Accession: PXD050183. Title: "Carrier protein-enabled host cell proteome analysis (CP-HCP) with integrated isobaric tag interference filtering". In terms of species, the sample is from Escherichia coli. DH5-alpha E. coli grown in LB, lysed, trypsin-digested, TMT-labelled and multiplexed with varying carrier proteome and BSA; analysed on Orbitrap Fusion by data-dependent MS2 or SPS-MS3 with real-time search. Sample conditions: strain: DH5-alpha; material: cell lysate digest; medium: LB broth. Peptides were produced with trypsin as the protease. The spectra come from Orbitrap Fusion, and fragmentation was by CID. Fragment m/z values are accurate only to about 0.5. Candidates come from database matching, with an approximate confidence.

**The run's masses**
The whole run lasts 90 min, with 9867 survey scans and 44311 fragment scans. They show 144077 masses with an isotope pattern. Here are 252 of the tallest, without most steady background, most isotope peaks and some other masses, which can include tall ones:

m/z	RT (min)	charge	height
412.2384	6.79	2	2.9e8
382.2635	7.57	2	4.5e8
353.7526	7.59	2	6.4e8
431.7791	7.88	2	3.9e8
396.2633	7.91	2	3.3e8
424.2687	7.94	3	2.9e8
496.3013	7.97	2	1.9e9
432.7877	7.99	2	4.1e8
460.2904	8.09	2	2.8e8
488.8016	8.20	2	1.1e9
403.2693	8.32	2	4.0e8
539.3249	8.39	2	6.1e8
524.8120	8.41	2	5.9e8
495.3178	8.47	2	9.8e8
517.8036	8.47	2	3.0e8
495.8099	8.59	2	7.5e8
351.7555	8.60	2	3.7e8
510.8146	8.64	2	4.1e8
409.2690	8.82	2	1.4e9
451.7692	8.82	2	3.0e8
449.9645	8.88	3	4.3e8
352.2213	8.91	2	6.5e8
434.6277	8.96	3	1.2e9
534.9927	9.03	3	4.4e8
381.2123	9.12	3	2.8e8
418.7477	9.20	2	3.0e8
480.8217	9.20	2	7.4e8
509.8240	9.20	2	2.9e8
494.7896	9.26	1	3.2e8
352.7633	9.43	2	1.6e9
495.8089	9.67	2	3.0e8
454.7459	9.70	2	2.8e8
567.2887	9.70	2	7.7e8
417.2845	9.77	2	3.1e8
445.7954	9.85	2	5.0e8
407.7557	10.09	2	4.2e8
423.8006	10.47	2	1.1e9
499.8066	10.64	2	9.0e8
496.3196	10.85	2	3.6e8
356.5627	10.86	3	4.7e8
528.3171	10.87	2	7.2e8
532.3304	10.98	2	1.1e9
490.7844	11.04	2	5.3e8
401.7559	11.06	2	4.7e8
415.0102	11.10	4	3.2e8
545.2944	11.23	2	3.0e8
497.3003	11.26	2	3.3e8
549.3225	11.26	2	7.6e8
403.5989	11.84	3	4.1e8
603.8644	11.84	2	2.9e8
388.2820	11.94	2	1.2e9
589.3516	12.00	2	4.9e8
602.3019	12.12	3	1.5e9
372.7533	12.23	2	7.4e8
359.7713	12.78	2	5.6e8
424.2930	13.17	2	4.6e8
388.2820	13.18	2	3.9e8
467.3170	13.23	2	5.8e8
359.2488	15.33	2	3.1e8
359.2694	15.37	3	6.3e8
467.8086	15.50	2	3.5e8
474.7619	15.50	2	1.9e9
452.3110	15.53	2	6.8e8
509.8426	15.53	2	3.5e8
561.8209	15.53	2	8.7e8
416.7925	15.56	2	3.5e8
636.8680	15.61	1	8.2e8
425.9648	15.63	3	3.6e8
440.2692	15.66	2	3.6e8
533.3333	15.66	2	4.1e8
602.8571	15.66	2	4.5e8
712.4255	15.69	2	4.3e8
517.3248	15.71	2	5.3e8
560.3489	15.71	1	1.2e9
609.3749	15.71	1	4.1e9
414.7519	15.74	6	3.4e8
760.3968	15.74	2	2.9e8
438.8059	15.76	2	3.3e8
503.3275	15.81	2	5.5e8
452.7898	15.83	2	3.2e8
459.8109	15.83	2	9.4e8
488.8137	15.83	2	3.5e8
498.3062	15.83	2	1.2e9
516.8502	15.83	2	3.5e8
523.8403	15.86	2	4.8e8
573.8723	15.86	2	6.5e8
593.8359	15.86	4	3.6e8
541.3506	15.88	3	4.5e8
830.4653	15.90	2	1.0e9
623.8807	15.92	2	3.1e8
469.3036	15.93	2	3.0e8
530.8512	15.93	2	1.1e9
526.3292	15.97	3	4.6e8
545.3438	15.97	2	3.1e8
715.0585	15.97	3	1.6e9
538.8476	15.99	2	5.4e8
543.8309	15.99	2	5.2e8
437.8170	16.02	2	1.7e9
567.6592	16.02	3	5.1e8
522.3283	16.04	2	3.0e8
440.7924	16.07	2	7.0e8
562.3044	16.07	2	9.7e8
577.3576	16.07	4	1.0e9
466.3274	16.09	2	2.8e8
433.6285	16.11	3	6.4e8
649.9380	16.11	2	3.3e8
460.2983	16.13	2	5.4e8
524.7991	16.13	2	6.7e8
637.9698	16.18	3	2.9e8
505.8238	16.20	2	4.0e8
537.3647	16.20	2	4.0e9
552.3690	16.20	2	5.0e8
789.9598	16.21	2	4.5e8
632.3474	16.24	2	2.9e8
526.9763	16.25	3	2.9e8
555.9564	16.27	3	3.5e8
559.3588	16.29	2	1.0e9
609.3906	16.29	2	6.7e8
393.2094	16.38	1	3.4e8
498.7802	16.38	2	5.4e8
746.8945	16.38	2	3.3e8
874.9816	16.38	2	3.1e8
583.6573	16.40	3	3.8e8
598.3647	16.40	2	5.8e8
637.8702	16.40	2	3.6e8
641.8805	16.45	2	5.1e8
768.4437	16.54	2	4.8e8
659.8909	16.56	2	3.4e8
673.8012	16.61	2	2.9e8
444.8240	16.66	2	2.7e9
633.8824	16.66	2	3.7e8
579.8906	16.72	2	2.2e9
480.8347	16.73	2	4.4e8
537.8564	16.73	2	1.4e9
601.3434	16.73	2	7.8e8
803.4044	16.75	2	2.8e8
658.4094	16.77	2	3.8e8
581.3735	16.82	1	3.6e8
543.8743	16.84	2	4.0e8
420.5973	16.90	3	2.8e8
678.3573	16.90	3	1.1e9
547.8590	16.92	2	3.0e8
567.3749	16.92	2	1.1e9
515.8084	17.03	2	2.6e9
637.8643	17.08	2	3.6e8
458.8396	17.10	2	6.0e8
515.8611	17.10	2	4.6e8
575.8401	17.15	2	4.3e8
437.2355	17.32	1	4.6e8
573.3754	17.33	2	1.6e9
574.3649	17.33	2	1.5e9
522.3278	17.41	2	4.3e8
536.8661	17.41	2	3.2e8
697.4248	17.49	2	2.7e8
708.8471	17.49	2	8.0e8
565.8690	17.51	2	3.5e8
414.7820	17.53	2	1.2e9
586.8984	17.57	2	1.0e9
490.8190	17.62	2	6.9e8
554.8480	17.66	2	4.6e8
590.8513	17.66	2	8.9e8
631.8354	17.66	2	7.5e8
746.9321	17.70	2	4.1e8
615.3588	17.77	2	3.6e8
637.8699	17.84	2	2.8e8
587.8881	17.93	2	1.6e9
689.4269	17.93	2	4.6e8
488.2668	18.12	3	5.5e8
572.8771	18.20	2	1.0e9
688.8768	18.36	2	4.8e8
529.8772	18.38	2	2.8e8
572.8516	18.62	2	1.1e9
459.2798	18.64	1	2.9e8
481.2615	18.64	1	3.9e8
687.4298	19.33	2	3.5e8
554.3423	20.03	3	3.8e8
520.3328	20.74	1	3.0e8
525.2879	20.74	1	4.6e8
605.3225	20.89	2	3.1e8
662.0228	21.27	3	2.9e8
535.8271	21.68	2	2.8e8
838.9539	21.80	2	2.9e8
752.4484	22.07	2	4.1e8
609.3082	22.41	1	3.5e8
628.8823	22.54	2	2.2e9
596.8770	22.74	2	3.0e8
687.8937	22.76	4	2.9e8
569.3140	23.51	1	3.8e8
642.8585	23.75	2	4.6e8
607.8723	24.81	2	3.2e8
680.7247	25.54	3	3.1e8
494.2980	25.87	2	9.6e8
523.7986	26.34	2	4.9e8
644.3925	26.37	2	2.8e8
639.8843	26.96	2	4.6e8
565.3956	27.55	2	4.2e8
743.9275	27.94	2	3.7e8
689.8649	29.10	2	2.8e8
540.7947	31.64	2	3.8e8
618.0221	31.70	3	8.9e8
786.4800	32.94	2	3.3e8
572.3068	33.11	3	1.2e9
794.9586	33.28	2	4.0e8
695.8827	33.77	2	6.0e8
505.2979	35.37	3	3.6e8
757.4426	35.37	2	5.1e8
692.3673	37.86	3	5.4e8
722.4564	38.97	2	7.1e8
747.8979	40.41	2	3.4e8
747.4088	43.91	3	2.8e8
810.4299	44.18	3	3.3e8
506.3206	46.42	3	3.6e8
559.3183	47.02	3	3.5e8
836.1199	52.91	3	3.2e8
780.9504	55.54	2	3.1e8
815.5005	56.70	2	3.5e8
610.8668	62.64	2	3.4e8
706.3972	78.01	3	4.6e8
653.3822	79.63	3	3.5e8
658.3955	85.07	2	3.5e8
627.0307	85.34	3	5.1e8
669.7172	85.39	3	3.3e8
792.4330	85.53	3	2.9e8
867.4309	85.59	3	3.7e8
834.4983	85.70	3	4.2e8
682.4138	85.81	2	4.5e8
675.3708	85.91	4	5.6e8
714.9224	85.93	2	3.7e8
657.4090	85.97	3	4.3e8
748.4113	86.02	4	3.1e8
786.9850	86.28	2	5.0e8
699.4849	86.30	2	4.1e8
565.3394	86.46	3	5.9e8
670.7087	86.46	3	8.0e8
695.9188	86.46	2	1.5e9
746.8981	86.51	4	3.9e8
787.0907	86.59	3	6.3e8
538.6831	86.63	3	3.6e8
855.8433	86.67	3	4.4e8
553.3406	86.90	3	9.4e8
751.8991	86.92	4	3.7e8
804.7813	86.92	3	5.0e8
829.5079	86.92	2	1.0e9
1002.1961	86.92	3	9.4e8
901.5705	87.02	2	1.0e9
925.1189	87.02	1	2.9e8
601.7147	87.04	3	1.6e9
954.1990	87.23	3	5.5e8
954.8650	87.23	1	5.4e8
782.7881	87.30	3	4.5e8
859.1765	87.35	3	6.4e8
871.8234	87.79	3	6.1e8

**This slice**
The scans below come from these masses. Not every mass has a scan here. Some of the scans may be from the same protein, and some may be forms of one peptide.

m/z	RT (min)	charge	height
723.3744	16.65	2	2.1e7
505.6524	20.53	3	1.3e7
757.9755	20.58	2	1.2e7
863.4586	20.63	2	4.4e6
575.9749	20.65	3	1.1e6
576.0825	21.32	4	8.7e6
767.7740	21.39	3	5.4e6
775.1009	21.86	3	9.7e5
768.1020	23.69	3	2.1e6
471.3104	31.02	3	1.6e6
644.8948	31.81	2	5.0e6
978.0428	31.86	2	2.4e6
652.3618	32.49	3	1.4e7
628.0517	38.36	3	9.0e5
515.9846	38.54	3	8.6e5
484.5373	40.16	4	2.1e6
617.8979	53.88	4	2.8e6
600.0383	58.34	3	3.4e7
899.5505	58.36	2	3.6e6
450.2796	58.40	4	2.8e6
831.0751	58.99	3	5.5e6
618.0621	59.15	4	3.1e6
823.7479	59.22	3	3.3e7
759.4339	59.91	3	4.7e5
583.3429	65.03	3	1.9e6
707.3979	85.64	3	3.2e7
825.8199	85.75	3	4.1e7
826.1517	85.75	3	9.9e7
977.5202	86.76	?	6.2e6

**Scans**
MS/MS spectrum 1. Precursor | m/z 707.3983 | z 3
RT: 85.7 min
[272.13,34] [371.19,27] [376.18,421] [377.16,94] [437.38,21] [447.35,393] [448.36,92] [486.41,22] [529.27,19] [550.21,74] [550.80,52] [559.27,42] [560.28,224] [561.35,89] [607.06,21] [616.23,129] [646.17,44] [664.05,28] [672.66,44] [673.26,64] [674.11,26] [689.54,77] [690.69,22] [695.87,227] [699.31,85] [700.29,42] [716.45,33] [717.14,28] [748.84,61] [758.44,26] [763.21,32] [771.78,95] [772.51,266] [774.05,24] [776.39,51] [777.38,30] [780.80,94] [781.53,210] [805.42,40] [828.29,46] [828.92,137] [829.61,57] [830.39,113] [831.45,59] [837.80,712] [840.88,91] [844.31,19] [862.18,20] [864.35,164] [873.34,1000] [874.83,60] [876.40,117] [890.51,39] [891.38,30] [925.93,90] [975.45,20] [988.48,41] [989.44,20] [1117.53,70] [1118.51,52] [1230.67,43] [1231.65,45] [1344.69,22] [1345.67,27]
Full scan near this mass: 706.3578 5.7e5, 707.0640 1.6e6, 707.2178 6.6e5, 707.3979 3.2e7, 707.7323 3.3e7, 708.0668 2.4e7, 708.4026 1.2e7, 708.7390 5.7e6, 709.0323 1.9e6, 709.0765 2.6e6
Best hit: [TMT6plex]-GELGIMGTELNSELAK[TMT6plex] - firm
From: Periplasmic serine endoprotease DegP (degP, P0C0V1)
Assigned peaks: y1 (376.18) | y1 13C (377.16) | y2 (447.35) | y2 13C (448.36) | b3 (529.27) | b9-H2O++ (550.21) | b9++ (559.27) | y3 (560.28) | y3 13C (561.35) | b10++ (616.23) | b5 (699.31) | b5 13C (700.29) | b12++ (716.45) | y5-H2O (758.44) | b13-H2O++ (771.78) | y5 (776.39) | y5 13C (777.38) | b13++ (780.80) | b14-H2O++ or b14-NH3++ (828.92) | b6 (830.39) | b6 13C (831.45) | b14++ (837.80) | b15-H2O++ or b15-NH3++ (864.35) | b15++ (873.34) | y6 (890.51) | b8 (988.48) | b8 13C (989.44) | b9 (1117.53) | b9 13C (1118.51) | b10 (1230.67) | b11 (1344.69)

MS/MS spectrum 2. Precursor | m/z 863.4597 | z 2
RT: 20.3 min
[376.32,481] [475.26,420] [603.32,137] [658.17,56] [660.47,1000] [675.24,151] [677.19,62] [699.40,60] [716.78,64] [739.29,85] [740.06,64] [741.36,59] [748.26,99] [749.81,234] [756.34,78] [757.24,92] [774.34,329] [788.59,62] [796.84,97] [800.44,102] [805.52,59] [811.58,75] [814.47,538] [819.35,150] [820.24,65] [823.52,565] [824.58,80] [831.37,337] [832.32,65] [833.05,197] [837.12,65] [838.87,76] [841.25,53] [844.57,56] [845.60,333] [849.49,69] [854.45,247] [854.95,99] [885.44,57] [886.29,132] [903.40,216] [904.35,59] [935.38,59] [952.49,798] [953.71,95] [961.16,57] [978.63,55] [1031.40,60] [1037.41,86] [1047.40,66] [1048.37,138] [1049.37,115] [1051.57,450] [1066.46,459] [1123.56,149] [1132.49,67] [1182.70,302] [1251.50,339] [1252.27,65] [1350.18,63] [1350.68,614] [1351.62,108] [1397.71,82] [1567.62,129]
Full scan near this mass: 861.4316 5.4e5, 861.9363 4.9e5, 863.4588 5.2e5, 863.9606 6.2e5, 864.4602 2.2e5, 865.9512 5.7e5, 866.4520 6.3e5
Best hit: NLTSQMVEYGQVK[TMT6plex] - firm
From: Periplasmic serine endoprotease DegP (degP, P0C0V1)
Assigned peaks: y1 (376.32) | y2 (475.26) | y3 (603.32) | b6-NH3 (658.17) | y4 (660.47) | b6 (675.24) | y10++ (699.40) | y11++ (749.81) | b7-H2O (756.34) | b7-NH3 (757.24) | b7 (774.34) | y5-H2O (805.52) | y5 (823.52) | y5 13C (824.58) | p-H2O++ (854.45) | b8-H2O (885.44) | b8-NH3 (886.29) | b8 (903.40) | b8 13C (904.35) | y6-NH3 (935.38) | y6 (952.49) | b9-H2O (1048.37) | b9-H2O 13C (1049.37) | y7 (1051.57) | b9 (1066.46) | b10 (1123.56) | y8 (1182.70) | b11 (1251.50) | b12 (1350.68) | b12 13C (1351.62) | y10 (1397.71)

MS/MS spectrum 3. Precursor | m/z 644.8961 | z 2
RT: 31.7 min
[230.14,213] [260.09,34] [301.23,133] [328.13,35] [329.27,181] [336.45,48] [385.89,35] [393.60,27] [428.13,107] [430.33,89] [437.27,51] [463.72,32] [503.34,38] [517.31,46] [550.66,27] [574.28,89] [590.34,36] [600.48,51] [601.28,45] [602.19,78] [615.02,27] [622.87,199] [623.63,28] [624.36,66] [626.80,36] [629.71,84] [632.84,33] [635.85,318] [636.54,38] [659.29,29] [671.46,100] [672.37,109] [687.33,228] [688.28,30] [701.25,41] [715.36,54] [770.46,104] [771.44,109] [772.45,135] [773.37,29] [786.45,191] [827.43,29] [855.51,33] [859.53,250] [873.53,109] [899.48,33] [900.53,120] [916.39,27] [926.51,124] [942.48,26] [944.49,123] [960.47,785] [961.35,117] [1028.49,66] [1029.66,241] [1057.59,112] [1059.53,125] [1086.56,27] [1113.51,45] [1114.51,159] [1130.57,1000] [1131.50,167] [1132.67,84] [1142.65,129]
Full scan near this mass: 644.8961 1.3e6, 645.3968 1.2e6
Best hit: [TMT6plex]-VTSGIVSALGR - firm
From: Periplasmic serine endoprotease DegP (degP, P0C0V1)
Assigned peaks: a1 (301.23) | y3-NH3 (328.13) | b1 (329.27) | b2 or y9++ (430.33) | y5 (503.34) | b3 (517.31) | b4 (574.28) | p-H2O++ (635.85) | b5 (687.33) | b5 13C (688.28) | y7 (715.36) | y8 (772.45) | y8 13C (773.37) | b6 (786.45) | b7-H2O (855.51) | y9 (859.53) | b7 (873.53) | b8-H2O (926.51) | y10-H2O (942.48) | b8 (944.49) | y10 (960.47) | y10 13C (961.35) | b9 (1057.59) | b10 (1114.51)

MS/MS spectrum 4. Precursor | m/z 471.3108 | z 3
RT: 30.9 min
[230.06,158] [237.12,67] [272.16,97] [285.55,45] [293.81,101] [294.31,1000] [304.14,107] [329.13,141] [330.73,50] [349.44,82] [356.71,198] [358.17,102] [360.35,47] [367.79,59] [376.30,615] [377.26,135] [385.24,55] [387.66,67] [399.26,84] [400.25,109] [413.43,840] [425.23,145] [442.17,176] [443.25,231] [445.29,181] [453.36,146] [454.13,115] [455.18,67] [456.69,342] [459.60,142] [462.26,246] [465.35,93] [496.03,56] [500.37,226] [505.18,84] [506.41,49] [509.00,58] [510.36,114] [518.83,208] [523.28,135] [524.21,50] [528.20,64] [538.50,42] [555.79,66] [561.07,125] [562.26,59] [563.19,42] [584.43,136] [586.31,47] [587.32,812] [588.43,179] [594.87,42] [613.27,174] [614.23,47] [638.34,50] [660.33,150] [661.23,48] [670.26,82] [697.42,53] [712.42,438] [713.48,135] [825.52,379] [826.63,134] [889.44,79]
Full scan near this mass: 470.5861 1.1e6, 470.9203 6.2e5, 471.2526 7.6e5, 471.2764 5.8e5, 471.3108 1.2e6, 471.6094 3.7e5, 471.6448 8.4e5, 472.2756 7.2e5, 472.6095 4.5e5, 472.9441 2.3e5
Best hit: [TMT6plex]-LIAQGLPNK[TMT6plex] - tentative
Assigned peaks: y3++ (294.31) | b5++ (356.71) | y1 (376.30) | y1 13C (377.26) | b6++ (413.43) | y6++ (443.25) | b7++ (462.26) | p-H2O+++ (465.35) | b8++ (518.83) | y3 (587.32) | y3 13C (588.43) | b5 (712.42) | b5 13C (713.48) | b6 (825.52) | b6 13C (826.63)

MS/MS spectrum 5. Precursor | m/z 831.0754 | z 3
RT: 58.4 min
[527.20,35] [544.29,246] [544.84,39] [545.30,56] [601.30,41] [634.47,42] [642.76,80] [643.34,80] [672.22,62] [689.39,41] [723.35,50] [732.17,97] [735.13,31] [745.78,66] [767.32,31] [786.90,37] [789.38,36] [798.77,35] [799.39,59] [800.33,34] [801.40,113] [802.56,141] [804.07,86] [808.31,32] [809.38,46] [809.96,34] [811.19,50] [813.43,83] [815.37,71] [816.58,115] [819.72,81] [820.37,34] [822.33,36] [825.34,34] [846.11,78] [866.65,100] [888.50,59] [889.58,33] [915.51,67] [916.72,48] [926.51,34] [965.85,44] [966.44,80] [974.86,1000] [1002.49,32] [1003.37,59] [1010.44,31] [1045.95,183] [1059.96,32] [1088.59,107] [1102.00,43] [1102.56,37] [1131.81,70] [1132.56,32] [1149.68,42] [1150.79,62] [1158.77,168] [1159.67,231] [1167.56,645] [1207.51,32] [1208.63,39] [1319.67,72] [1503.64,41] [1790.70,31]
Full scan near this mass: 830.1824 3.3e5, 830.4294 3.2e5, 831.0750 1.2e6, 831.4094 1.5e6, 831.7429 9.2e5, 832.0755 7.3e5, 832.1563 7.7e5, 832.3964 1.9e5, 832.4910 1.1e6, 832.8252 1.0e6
Best hit: [TMT6plex]-SGLNAENYENFIQTDAAINR plus a sodium ion in place of a proton (+21.982 Da), site not determined - tentative
From: Periplasmic serine endoprotease DegP (degP, P0C0V1), if the peptide is right
Assigned peaks: y5 (544.29) | b4 (601.30) | b11++ (745.78) | b6 (801.40) | b12++ (802.56) | y14++ (846.11) | b13++ (866.65) | y8 (888.50) | y8 13C (889.58) | b7 (915.51) | b15++ (974.86) | b17++ (1045.95) | b18++ (1102.00) | b19++ (1158.77)

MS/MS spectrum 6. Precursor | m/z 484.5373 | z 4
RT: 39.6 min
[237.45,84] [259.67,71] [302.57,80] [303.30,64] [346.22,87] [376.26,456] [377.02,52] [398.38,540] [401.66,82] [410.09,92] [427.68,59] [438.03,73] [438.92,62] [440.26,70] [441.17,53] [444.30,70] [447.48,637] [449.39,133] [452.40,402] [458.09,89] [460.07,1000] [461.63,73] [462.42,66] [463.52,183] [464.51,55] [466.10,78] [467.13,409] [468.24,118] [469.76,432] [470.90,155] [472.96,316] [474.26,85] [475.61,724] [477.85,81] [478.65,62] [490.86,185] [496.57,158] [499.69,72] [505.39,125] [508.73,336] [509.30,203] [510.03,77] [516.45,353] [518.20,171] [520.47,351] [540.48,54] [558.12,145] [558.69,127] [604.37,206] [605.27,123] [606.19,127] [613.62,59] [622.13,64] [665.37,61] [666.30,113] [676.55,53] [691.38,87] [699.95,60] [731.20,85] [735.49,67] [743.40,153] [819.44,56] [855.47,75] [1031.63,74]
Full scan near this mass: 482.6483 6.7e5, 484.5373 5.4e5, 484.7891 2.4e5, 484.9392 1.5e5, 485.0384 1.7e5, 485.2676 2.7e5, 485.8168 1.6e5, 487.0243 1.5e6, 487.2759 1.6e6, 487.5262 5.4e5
Best hit: [TMT6plex]-GAFVSQVLPNSSAAK[TMT6plex] at M+1 - firm
From: Periplasmic serine endoprotease DegP (degP, P0C0V1)
Assigned peaks: y3++ (259.67) | y1 (376.26) | y2 (447.48) | y7++ (452.40) | b7++ (460.07) | b3 (505.39) | y8++ (508.73) | b8++ (516.45) | y3 (518.20) | y9++ (558.69) | b4 (604.37) | b11++ (665.37) | y11++ (666.30) | b5 (691.38) | b12-H2O++ (699.95) | b13-H2O++ (735.49) | b6 (819.44) | b8 (1031.63)

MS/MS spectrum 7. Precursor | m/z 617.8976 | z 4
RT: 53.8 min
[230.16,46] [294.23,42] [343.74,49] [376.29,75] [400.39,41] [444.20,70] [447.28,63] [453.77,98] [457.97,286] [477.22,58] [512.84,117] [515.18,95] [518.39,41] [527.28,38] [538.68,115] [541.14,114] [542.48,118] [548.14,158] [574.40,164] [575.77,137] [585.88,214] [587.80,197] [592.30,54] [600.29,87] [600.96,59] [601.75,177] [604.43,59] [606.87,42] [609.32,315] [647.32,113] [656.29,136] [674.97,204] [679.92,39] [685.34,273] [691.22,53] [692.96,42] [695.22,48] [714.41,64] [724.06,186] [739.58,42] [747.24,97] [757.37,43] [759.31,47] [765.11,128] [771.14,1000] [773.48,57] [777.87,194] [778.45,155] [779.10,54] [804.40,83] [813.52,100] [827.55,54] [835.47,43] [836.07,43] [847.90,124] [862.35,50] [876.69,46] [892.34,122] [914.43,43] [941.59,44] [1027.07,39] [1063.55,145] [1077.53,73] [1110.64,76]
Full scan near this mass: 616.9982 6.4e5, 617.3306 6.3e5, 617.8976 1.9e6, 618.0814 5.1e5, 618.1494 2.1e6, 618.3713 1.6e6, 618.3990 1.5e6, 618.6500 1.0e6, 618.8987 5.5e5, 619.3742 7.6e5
Best hit: [TMT6plex]-K[TMT6plex]VLDSK[TMT6plex]PSVLALNIQR - firm
From: Periplasmic serine endoprotease DegP (degP, P0C0V1)
Assigned peaks: b1++ (294.23) | b2++ (343.74) | b3++ (400.39) | b4++ (457.97) | b8+++ (515.18) | b9+++ (548.14) | b10+++ (585.88) | b11+++ (609.32) | b12+++ (647.32) | b13+++ (685.34) | y6 (714.41) | y12++ (777.87) | y7 (827.55) | y13++ (835.47) | y14++ (892.34) | y15++ (941.59) | b13++ (1027.07) | y10 (1110.64)

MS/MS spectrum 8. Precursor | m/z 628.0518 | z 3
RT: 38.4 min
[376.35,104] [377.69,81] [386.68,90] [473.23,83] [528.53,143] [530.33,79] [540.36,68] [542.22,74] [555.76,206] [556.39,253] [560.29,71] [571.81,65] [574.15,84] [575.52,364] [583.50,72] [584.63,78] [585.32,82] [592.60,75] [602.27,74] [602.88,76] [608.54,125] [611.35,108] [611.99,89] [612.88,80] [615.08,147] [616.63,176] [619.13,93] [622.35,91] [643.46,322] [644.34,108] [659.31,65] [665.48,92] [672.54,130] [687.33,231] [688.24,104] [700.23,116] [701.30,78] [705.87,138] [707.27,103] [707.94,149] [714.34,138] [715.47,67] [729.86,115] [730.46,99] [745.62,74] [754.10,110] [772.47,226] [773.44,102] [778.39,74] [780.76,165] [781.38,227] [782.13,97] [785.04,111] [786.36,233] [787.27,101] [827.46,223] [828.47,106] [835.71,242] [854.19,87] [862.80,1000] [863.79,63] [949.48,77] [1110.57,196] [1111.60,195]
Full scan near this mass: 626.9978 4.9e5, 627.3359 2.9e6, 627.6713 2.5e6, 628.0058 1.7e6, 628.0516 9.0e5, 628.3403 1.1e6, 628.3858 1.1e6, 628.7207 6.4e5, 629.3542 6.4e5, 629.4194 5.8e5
Relative to scan 7, this peptide measures about 586.43 Da lighter. Shared peaks include that scan's y6, y7, y10 and y13++.
Best hit: VLDSK[TMT6plex]PSVLALNIQR - firm
From: Periplasmic serine endoprotease DegP (degP, P0C0V1)
Assigned peaks: b5++ (386.68) | b8++ (528.53) | y4 (530.33) | y10++ (555.76) | b9++ (585.32) | b10-H2O++ (611.35) | p-H2O+++ (622.35) | y5 (643.46) | y5 13C (644.34) | y6 (714.34) | y6 13C (715.47) | b5 (772.47) | b5 13C (773.44) | y12++ (778.39) | y7 (827.46) | y7 13C (828.47) | y13++ (835.71) | y10 (1110.57)

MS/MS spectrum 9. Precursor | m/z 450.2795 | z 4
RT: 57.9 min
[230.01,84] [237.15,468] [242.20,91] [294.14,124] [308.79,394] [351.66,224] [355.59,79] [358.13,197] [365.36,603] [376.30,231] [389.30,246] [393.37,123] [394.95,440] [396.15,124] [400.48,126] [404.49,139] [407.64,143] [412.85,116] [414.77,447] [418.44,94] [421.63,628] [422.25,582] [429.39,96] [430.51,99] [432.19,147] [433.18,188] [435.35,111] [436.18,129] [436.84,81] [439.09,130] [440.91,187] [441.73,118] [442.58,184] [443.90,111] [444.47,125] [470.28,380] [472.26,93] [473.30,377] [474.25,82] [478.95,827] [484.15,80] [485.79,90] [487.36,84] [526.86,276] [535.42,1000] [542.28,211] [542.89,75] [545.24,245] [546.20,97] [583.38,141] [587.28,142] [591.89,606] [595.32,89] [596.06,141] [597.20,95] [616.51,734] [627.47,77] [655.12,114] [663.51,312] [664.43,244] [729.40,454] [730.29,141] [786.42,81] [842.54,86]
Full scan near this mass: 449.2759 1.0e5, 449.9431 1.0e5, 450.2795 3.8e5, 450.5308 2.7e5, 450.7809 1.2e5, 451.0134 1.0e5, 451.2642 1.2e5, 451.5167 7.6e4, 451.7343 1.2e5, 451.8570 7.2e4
Best hit: [TMT6plex]-SDIALIQIQNPK[TMT6plex] - firm
From: Periplasmic serine endoprotease DegP (degP, P0C0V1)
Assigned peaks: y2++ (237.15) | y1 (376.30) | y5++ (414.77) | b6++ (421.63) | b2 (432.19) | y2 (473.30) | y2 13C (474.25) | y6++ (478.95) | b7++ (485.79) | y7++ (535.42) | b8++ (542.28) | b3 (545.24) | b3 13C (546.20) | y3 (587.28) | y8++ (591.89) | y9++ (627.47) | b10++ (663.51) | b5 (729.40) | b5 13C (730.29) | b6 (842.54)

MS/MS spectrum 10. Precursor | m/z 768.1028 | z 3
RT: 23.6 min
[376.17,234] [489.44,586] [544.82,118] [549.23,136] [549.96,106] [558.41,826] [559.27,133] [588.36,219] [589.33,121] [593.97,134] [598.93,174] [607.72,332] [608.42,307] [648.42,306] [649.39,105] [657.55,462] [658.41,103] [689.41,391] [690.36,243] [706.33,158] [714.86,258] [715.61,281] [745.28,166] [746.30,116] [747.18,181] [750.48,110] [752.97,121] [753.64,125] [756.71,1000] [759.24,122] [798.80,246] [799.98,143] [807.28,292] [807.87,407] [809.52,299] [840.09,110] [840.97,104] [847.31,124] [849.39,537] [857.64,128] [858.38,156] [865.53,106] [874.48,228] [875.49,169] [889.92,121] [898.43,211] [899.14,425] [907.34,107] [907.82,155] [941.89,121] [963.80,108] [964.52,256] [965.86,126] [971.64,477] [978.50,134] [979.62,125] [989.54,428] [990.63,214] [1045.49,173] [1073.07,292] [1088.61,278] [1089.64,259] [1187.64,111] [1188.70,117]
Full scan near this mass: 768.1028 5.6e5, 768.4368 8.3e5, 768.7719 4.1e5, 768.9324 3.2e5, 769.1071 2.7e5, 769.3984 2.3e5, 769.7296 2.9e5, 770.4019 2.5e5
Best hit: [TMT6plex]-GYVVTN[Deamidated]NHVVDNATVIK[TMT6plex] - tentative; [TMT6plex]-GYVVTNN[Deamidated]HVVDNATVIK[TMT6plex] - speculative
From: Periplasmic serine endoprotease DegP (degP, P0C0V1), if the peptide is right
Assigned peaks (best match): y1 (376.17) | y2 (489.44) | y8++ (544.82) | b3 or b8-H2O++ (549.23) | b8++ (558.41) | y3 (588.36) | b9-H2O++ (598.93) | b9++ (607.72) | b4 (648.42) | b4 13C (649.39) | b10++ (657.55) | y4 (689.41) | b11++ (714.86) | b13++ (807.87) | b14++ (858.38) | y6 (874.48) | b15-H2O++ (898.43) | b15++ (907.34) | b7 (978.50) | y7 (989.54) | y7 13C (990.63) | y8 (1088.61) | y9 (1187.64)

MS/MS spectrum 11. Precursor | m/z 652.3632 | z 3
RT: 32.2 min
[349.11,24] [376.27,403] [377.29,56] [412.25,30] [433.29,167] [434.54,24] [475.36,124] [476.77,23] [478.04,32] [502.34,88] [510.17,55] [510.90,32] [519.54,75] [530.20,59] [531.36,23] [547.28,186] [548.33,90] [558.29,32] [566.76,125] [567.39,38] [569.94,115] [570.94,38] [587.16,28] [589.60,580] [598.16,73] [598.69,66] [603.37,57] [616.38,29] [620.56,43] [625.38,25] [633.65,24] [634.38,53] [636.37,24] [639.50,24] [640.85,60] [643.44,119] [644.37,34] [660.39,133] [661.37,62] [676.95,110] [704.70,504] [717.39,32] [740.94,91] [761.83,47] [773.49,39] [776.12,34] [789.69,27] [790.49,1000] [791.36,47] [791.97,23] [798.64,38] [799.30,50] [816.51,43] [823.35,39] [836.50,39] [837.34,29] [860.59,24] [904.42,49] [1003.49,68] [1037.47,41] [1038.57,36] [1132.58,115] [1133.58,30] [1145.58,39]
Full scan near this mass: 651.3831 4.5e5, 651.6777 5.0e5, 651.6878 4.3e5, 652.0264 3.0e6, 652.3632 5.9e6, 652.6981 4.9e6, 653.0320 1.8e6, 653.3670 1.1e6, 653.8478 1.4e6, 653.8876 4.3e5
Against scan 2, the neutral mass is about 229.16 Da heavier. The peaks in common include scan 2's y1, y2, y3 and y4. Moved by the same mass: that scan's b6 to 904.42, b7 to 1003.49, b8 to 1132.58.
Best hit: [TMT6plex]-NLTSQMVEYGQVK[TMT6plex] - firm
From: Periplasmic serine endoprotease DegP (degP, P0C0V1)
Assigned peaks: y1 (376.27) | y1 13C (377.29) | y2 (475.36) | y6++ (476.77) | b7++ (502.34) | b3 (558.29) | b8++ (566.76) | y3 (603.37) | y4-NH3 (643.44) | y4-NH3 13C (644.37) | y4 (660.39) | y4 13C (661.37) | b10++ (676.95) | b11++ or y11-H2O++ (740.94) | b5 (773.49) | b12++ (790.49) | b6 (904.42) | b7 (1003.49) | b8 (1132.58) | b8 13C (1133.58)

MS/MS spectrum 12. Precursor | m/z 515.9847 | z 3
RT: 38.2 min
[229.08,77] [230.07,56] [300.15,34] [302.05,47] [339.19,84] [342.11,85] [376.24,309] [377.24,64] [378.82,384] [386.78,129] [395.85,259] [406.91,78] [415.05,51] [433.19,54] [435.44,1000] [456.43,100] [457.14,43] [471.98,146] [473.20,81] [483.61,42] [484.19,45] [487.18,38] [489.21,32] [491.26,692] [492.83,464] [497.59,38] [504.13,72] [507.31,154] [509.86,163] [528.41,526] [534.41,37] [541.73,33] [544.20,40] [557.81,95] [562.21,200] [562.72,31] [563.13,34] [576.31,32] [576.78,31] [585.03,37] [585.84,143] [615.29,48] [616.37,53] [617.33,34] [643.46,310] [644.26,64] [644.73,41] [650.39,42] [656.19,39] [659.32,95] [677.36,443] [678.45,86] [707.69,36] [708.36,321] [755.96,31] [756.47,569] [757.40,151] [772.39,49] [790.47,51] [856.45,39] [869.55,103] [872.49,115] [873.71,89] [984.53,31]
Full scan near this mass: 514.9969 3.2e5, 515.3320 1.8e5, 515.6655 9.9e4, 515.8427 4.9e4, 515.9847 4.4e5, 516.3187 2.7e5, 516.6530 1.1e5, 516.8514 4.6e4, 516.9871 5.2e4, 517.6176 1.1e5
Best hit: [TMT6plex]-LGSGVIIDADK[TMT6plex] - firm
From: Periplasmic serine endoprotease DegP (degP, P0C0V1)
Assigned peaks: y4++ (339.19) | y1 (376.24) | y1 13C (377.24) | b6++ (378.82) | y5-H2O++ (386.78) | y5++ (395.85) | b7++ (435.44) | y2 (491.26) | b8++ (492.83) | b9++ (528.41) | y3 (562.21) | b10++ (585.84) | b5 (643.46) | y4-H2O (659.32) | y4 (677.36) | y4 13C (678.45) | b6 (756.47) | b6 13C (757.40) | y5-H2O (772.39) | y5 (790.47) | b7 (869.55) | b8 (984.53)

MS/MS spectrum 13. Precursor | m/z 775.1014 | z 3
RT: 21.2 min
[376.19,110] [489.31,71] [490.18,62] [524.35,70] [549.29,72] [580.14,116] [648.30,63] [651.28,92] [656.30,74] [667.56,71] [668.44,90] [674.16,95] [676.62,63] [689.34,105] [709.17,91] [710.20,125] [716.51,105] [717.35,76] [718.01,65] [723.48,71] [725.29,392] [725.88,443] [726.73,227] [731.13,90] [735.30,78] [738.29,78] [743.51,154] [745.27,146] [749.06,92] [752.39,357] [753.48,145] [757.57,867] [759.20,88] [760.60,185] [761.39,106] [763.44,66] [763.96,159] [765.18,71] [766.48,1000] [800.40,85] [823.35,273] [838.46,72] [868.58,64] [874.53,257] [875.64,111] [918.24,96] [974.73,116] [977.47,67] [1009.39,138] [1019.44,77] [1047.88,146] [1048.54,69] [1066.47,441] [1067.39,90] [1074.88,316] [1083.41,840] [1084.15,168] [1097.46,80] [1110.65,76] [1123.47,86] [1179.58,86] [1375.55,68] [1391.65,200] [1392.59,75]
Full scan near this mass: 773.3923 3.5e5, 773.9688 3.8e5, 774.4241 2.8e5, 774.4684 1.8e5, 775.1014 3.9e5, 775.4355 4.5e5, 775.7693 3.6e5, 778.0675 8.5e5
Best hit: [TMT6plex]-GYVVTNNHVVDNATVIK[TMT6plex], carrying a sodium ion in place of a proton (+21.982 Da) at an undetermined site - good
From: Periplasmic serine endoprotease DegP (degP, P0C0V1)
Assigned peaks: y1 (376.19) | y2 (489.31) | b3 (549.29) | b4 (648.30) | y10++ (674.16) | y4 (689.34) | b11-H2O++ (716.51) | b11++ (725.29) | y11++ (731.13) | y5-NH3 (743.51) | y5 (760.60) | y13++ (838.46) | b14++ (868.58) | y6 (874.53) | y6 13C (875.64) | b15++ (918.24) | b16++ (974.73) | b7 (977.47) | b8-NH3 (1097.46) | y8 (1110.65)

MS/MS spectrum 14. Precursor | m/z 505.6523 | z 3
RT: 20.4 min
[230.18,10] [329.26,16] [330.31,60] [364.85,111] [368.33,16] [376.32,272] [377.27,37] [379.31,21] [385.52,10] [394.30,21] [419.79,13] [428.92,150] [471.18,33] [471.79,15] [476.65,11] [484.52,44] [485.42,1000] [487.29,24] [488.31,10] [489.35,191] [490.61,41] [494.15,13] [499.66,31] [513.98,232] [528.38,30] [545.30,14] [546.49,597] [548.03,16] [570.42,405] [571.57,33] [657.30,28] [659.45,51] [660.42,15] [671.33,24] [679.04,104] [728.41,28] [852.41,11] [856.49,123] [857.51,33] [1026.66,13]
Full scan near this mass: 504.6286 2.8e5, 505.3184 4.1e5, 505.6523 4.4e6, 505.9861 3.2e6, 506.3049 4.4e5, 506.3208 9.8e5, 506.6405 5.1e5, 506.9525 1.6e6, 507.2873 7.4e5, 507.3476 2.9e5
Best hit: [TMT6plex]-TGTPAAQIGLK[TMT6plex] - firm
From: Periplasmic serine endoprotease DegP (degP, P0C0V1)
Assigned peaks: y4++ (330.31) | b6++ (364.85) | y1 (376.32) | y1 13C (377.27) | y5++ (394.30) | b7++ (428.92) | b8++ (485.42) | y2 (489.35) | p-H2O+++ (499.66) | y8++ or b9++ (513.98) | y3-H2O (528.38) | y3 (546.49) | b10++ (570.42) | b5 (657.30) | y4 (659.45) | y4 13C (660.42) | b6 (728.41) | b7 (856.49) | b7 13C (857.51)

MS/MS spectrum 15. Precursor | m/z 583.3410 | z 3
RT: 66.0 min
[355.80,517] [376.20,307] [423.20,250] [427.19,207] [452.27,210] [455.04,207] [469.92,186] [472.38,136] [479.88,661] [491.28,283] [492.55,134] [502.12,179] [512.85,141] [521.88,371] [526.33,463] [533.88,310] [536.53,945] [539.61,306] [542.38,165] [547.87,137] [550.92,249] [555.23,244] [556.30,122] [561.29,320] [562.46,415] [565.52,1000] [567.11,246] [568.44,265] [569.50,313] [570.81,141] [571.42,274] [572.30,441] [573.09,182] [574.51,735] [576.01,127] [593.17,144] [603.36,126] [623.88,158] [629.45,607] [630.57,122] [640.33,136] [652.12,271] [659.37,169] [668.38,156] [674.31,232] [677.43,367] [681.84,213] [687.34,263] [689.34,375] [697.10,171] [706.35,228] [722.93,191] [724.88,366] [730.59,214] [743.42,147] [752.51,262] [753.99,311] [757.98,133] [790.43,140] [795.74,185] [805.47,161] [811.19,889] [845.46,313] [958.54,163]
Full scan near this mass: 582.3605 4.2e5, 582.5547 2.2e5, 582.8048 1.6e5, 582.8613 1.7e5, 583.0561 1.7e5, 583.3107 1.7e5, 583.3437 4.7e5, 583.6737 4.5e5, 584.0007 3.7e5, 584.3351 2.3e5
Against scan 12, this peptide measures about 202.07 Da heavier. Recurring here: that scan's y1, y2, y3, y4 and y5. Shifted by that mass, divided by the ion's charge: scan 12's b5 to 845.46 (b7 here), b6 to 958.54 (b8 here), b6++ to 479.88 (b8++ here), b7++ to 536.53 (b9++ here), b9++ to 629.45 (b11++ here).
Best hit: [TMT6plex]-MALGSGVIIDADK[TMT6plex] - firm
From: Periplasmic serine endoprotease DegP (degP, P0C0V1)
Assigned peaks: y1 (376.20) | b7++ (423.20) | y6++ (452.27) | b8++ (479.88) | y2 (491.28) | b9++ (536.53) | y3 (562.46) | b11++ (629.45) | y4-H2O or y11++ (659.37) | y4 (677.43) | b5 (689.34) | y5 (790.43) | b7 (845.46) | b8 (958.54)

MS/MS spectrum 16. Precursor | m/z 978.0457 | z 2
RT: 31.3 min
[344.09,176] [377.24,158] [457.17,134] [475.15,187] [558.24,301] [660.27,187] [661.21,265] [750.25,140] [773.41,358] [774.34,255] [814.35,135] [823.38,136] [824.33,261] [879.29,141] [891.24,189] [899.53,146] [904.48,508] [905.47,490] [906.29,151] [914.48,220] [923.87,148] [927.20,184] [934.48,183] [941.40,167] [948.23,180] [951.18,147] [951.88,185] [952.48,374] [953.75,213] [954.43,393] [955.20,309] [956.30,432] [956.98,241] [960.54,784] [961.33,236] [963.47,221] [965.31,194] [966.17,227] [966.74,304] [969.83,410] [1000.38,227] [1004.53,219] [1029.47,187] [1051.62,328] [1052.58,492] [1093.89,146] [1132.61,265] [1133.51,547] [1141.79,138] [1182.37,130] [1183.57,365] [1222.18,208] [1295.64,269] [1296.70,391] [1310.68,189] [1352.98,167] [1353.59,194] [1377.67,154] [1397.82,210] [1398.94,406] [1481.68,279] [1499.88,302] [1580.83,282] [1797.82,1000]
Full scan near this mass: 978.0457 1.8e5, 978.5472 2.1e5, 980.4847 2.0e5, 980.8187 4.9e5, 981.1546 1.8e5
Same neutral mass as scan 11, at another charge. Shared peaks include scan 11's b3, b5, b6, b8 and y4.
Best hit: [TMT6plex]-NLTSQMVEYGQVK[TMT6plex] - firm
From: Periplasmic serine endoprotease DegP (degP, P0C0V1)
Assigned peaks: b1 (344.09) | b2 (457.17) | b3 (558.24) | y4 (660.27) | b5 (773.41) | y5 (823.38) | b6 (904.48) | y6-H2O (934.48) | y6 (952.48) | p-NH3++ (969.83) | y7 (1051.62) | b8 (1132.61) | b9 (1295.64) | y9 (1310.68) | y10 (1397.82) | y11-NH3 (1481.68)

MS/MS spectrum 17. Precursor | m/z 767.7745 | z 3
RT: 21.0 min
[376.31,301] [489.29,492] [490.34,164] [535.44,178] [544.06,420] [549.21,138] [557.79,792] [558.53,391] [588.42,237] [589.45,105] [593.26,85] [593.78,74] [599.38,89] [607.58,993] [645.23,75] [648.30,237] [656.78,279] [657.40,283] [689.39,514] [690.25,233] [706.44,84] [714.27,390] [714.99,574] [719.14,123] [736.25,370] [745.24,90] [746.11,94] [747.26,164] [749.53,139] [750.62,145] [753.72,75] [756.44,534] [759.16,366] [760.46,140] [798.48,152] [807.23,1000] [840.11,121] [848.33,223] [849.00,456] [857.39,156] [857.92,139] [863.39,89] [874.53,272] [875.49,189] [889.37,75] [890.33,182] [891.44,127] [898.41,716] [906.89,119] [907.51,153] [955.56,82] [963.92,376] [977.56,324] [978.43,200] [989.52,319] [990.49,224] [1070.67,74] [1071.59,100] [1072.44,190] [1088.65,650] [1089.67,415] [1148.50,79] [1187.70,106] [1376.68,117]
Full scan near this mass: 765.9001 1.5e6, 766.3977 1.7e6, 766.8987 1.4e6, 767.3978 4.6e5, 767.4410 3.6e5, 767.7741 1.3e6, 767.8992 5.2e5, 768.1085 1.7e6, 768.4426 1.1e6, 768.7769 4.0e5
Relative to scan 13, the neutral mass is about 21.98 Da lighter. Shared peaks include scan 13's b3, b7, y1, y2, y4, y5 and y6. Shifted by that mass, divided by the ion's charge: that scan's b11++ to 714.27, b14++ to 857.39, b15++ to 906.89, b16++ to 963.92, y8 to 1088.65.
Best hit: [TMT6plex]-GYVVTNNHVVDNATVIK[TMT6plex] - firm
From: Periplasmic serine endoprotease DegP (degP, P0C0V1)
Assigned peaks: y1 (376.31) | y2 (489.29) | y2 13C (490.34) | b3 (549.21) | b8++ (557.79) | y3 (588.42) | y3 13C (589.45) | b9++ (607.58) | b10++ (656.78) | y4 (689.39) | y4 13C (690.25) | b11++ (714.27) | b5 (749.53) | y5 (760.46) | b13++ (807.23) | b14++ (857.39) | b6 (863.39) | y6 (874.53) | y6 13C (875.49) | b15++ (906.89) | b16++ (963.92) | b7 (977.56) | b7 13C (978.43) | y7 (989.52) | y7 13C (990.49) | y8-H2O (1070.67) | y8-NH3 (1071.59) | y8 (1088.65) | y8 13C (1089.67) | y9 (1187.70)

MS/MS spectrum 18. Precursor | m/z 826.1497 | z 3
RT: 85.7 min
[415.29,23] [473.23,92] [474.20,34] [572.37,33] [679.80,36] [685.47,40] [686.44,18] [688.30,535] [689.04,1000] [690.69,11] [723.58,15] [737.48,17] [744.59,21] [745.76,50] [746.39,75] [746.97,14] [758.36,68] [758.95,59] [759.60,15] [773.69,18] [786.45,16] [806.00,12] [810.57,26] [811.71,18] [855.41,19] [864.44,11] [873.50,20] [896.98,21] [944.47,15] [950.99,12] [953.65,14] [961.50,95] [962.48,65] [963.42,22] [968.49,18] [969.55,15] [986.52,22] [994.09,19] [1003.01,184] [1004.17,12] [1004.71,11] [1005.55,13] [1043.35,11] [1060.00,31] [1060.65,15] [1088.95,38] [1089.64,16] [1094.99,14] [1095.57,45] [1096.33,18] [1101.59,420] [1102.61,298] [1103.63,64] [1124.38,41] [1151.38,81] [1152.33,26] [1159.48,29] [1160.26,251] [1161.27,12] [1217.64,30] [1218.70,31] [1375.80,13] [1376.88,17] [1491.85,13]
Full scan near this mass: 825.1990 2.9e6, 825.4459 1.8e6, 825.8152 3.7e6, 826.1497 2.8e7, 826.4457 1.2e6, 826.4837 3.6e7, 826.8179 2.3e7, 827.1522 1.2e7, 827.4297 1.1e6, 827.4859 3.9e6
Best hit: [TMT6plex]-AGDVITSLN[Deamidated]GK[TMT6plex]PISSFAALR - firm
From: Periplasmic serine endoprotease DegP (degP, P0C0V1)
Assigned peaks: b3 (473.23) | b3 13C (474.20) | b4 (572.37) | b5 (685.47) | b5 13C (686.44) | y11++ (688.30) | y12++ (746.39) | y15++ (896.98) | y9 (961.50) | y9 13C (962.48) | b8 (986.52) | y17++ (1003.01) | b18++ (1095.57) | b9 (1101.59) | b9 13C (1102.61) | b19++ (1151.38) | y11 (1375.80)

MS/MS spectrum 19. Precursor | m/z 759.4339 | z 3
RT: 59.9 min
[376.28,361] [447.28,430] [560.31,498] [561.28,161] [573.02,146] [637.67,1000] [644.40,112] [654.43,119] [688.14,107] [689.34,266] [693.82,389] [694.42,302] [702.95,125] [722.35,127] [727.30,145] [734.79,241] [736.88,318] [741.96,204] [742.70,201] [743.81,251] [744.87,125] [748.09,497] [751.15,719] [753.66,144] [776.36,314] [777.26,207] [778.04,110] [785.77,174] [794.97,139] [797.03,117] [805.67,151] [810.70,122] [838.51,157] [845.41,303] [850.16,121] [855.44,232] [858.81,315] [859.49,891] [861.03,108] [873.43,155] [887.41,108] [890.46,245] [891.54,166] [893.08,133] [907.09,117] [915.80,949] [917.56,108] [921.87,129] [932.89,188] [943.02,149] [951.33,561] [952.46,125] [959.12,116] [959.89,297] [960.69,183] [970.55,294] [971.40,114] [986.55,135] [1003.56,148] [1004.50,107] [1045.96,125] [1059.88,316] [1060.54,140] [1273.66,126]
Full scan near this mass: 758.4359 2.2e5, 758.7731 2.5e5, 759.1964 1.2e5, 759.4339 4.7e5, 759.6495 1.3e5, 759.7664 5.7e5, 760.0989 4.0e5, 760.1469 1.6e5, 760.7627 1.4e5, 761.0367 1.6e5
Relative to scan 1, this peptide measures about 156.11 Da heavier. Shared peaks include that scan's y1, y2, y3, y5 and y6. Moved by the same mass, divided by the ion's charge: that scan's b5 to 855.44 (b6 here), b6 to 986.55 (b7 here), b9 to 1273.66 (b10 here), b9++ to 637.67 (b10++ here), b10++ to 693.82 (b11++ here).
Best hit: [TMT6plex]-RGELGIMGTELNSELAK[TMT6plex] - firm
From: Periplasmic serine endoprotease DegP (degP, P0C0V1)
Assigned peaks: y1 (376.28) | y2 (447.28) | y3 (560.31) | y3 13C (561.28) | b9++ (573.02) | b10++ (637.67) | y4 (689.34) | b11++ (693.82) | b12-H2O++ (741.96) | b12++ (751.15) | p-H2O+++ (753.66) | y5 (776.36) | b6 (855.44) | b14++ (858.81) | y6-NH3 (873.43) | y6 (890.46) | y6 13C (891.54) | b15++ (915.80) | y15++ (917.56) | b16++ (951.33) | b7 (986.55) | y7 (1003.56) | y7 13C (1004.50) | b10 (1273.66)

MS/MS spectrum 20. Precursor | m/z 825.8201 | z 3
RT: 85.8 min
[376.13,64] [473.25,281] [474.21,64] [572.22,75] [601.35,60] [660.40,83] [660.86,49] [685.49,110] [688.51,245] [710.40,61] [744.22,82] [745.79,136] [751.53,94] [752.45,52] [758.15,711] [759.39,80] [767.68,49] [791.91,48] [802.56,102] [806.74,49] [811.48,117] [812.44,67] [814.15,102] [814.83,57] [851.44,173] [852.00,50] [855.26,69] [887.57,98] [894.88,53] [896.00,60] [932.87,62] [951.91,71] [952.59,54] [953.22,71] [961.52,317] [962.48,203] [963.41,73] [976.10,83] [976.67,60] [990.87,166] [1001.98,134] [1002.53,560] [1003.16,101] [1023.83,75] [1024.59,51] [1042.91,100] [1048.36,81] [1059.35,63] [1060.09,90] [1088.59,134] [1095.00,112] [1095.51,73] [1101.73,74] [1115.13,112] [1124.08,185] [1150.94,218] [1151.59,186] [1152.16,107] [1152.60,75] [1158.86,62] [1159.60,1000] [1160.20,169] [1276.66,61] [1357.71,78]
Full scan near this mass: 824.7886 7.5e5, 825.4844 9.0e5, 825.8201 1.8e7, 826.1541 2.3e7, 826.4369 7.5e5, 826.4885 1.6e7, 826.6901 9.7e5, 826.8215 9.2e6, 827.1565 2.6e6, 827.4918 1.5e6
Relative to scan 18, the neutral mass is about 0.99 Da lighter. Shared peaks include that scan's b3, b4, b5, b19++, y9, y11++ and y17++.
Best hit: [TMT6plex]-AGDVITSLNGK[TMT6plex]PISSFAALR - firm
From: Periplasmic serine endoprotease DegP (degP, P0C0V1)
Assigned peaks: b3 (473.25) | b3 13C (474.21) | b4 (572.22) | y10++ (660.40) | b5 (685.49) | y11++ (688.51) | y12++ (745.79) | y7 (751.53) | y7 13C (752.45) | b11++ (758.15) | b12++ (806.74) | y15++ (896.00) | y16++ (952.59) | y9 (961.52) | y9 13C (962.48) | y17++ (1002.53) | b16++ (1023.83) | b17++ (1059.35) | y18++ (1060.09) | y19++ (1088.59) | b18++ (1095.00) | b19++ (1151.59)

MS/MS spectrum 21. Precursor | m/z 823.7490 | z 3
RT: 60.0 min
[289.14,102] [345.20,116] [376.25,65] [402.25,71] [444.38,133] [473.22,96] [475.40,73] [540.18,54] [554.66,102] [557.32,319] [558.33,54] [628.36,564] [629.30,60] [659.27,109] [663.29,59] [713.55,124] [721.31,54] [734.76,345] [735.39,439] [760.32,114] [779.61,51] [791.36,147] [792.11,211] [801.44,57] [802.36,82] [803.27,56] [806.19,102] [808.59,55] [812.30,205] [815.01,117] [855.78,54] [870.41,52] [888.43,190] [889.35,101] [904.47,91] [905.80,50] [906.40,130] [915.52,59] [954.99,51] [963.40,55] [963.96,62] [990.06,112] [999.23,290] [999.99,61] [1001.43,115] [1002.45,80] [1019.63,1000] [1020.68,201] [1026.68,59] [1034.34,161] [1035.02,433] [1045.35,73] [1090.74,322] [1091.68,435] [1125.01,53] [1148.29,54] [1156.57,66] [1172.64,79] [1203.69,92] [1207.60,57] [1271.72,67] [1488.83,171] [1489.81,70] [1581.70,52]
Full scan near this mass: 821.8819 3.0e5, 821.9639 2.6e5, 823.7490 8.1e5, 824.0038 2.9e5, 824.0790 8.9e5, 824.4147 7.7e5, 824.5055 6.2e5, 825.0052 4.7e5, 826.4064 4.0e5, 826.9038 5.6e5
Best hit: [TMT6plex]-SGLNAENYENFIQTDAAINR - good
From: Periplasmic serine endoprotease DegP (degP, P0C0V1)
Assigned peaks: y2 (289.14) | y3 (402.25) | y4 (473.22) | y6 (659.27) | b11++ (734.76) | y7 (760.32) | b12++ (791.36) | b6 (801.44) | y8-H2O (870.41) | y8 (888.43) | y8 13C (889.35) | b14++ (906.40) | b7 (915.52) | b15++ (963.40) | b16-H2O++ (990.06) | b16++ (999.23) | y9 (1001.43) | y9 13C (1002.45) | b17++ (1034.34) | b18++ (1090.74) | b9 (1207.60) | b12 (1581.70)

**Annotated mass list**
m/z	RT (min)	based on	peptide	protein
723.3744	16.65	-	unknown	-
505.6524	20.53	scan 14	[TMT6plex]-TGTPAAQIGLK[TMT6plex]	degP
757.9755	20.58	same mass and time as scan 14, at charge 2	[TMT6plex]-TGTPAAQIGLK[TMT6plex]	degP
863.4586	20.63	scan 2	NLTSQMVEYGQVK[TMT6plex]	degP
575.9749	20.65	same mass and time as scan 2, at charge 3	NLTSQMVEYGQVK[TMT6plex]	degP
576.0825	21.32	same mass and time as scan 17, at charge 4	[TMT6plex]-GYVVTNNHVVDNATVIK[TMT6plex]	degP
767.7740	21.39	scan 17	[TMT6plex]-GYVVTNNHVVDNATVIK[TMT6plex]	degP
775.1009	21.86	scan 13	[TMT6plex]-GYVVTNNHVVDNATVIK[TMT6plex] and a sodium ion in place of a proton (+21.982 Da), position not fixed by the fragments	degP
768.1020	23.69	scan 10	[TMT6plex]-GYVVTN[Deamidated]NHVVDNATVIK[TMT6plex] (only a guess)	degP, if the peptide is right
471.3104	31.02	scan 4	[TMT6plex]-LIAQGLPNK[TMT6plex] (uncertain)	-
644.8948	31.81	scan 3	[TMT6plex]-VTSGIVSALGR	degP
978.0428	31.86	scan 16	[TMT6plex]-NLTSQMVEYGQVK[TMT6plex]	degP
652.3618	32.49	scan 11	[TMT6plex]-NLTSQMVEYGQVK[TMT6plex]	degP
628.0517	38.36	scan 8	VLDSK[TMT6plex]PSVLALNIQR	degP
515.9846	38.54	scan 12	[TMT6plex]-LGSGVIIDADK[TMT6plex]	degP
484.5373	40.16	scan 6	[TMT6plex]-GAFVSQVLPNSSAAK[TMT6plex] at M+1	degP
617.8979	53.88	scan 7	[TMT6plex]-K[TMT6plex]VLDSK[TMT6plex]PSVLALNIQR	degP
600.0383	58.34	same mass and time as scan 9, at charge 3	[TMT6plex]-SDIALIQIQNPK[TMT6plex]	degP
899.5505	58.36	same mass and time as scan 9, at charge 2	[TMT6plex]-SDIALIQIQNPK[TMT6plex]	degP
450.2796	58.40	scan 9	[TMT6plex]-SDIALIQIQNPK[TMT6plex]	degP
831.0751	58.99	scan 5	[TMT6plex]-SGLNAENYENFIQTDAAINR plus a sodium ion in place of a proton (+21.982 Da), site not determined (only a guess)	degP, if the peptide is right
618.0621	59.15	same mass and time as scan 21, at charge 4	[TMT6plex]-SGLNAENYENFIQTDAAINR	degP
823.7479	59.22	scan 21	[TMT6plex]-SGLNAENYENFIQTDAAINR	degP
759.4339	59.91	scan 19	[TMT6plex]-RGELGIMGTELNSELAK[TMT6plex]	degP
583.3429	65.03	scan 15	[TMT6plex]-MALGSGVIIDADK[TMT6plex]	degP
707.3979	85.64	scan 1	[TMT6plex]-GELGIMGTELNSELAK[TMT6plex]	degP
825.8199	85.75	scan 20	[TMT6plex]-AGDVITSLNGK[TMT6plex]PISSFAALR	degP
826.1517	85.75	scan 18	[TMT6plex]-AGDVITSLN[Deamidated]GK[TMT6plex]PISSFAALR	degP
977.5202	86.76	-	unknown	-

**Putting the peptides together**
- Scans 1, 2, 3, 6, 7, 8, 9, 11, 12, 13, 14, 15, 16, 17, 18, 19, 20 and 21: 14 peptides of Periplasmic serine endoprotease DegP (degP, P0C0V1). These scans cover residues 111-140, 160-171, 203-233, 275-304, 313-327, 332-351, 418-428 and 449-464 of its 474 residues. Scans 5 and 10 may belong here too.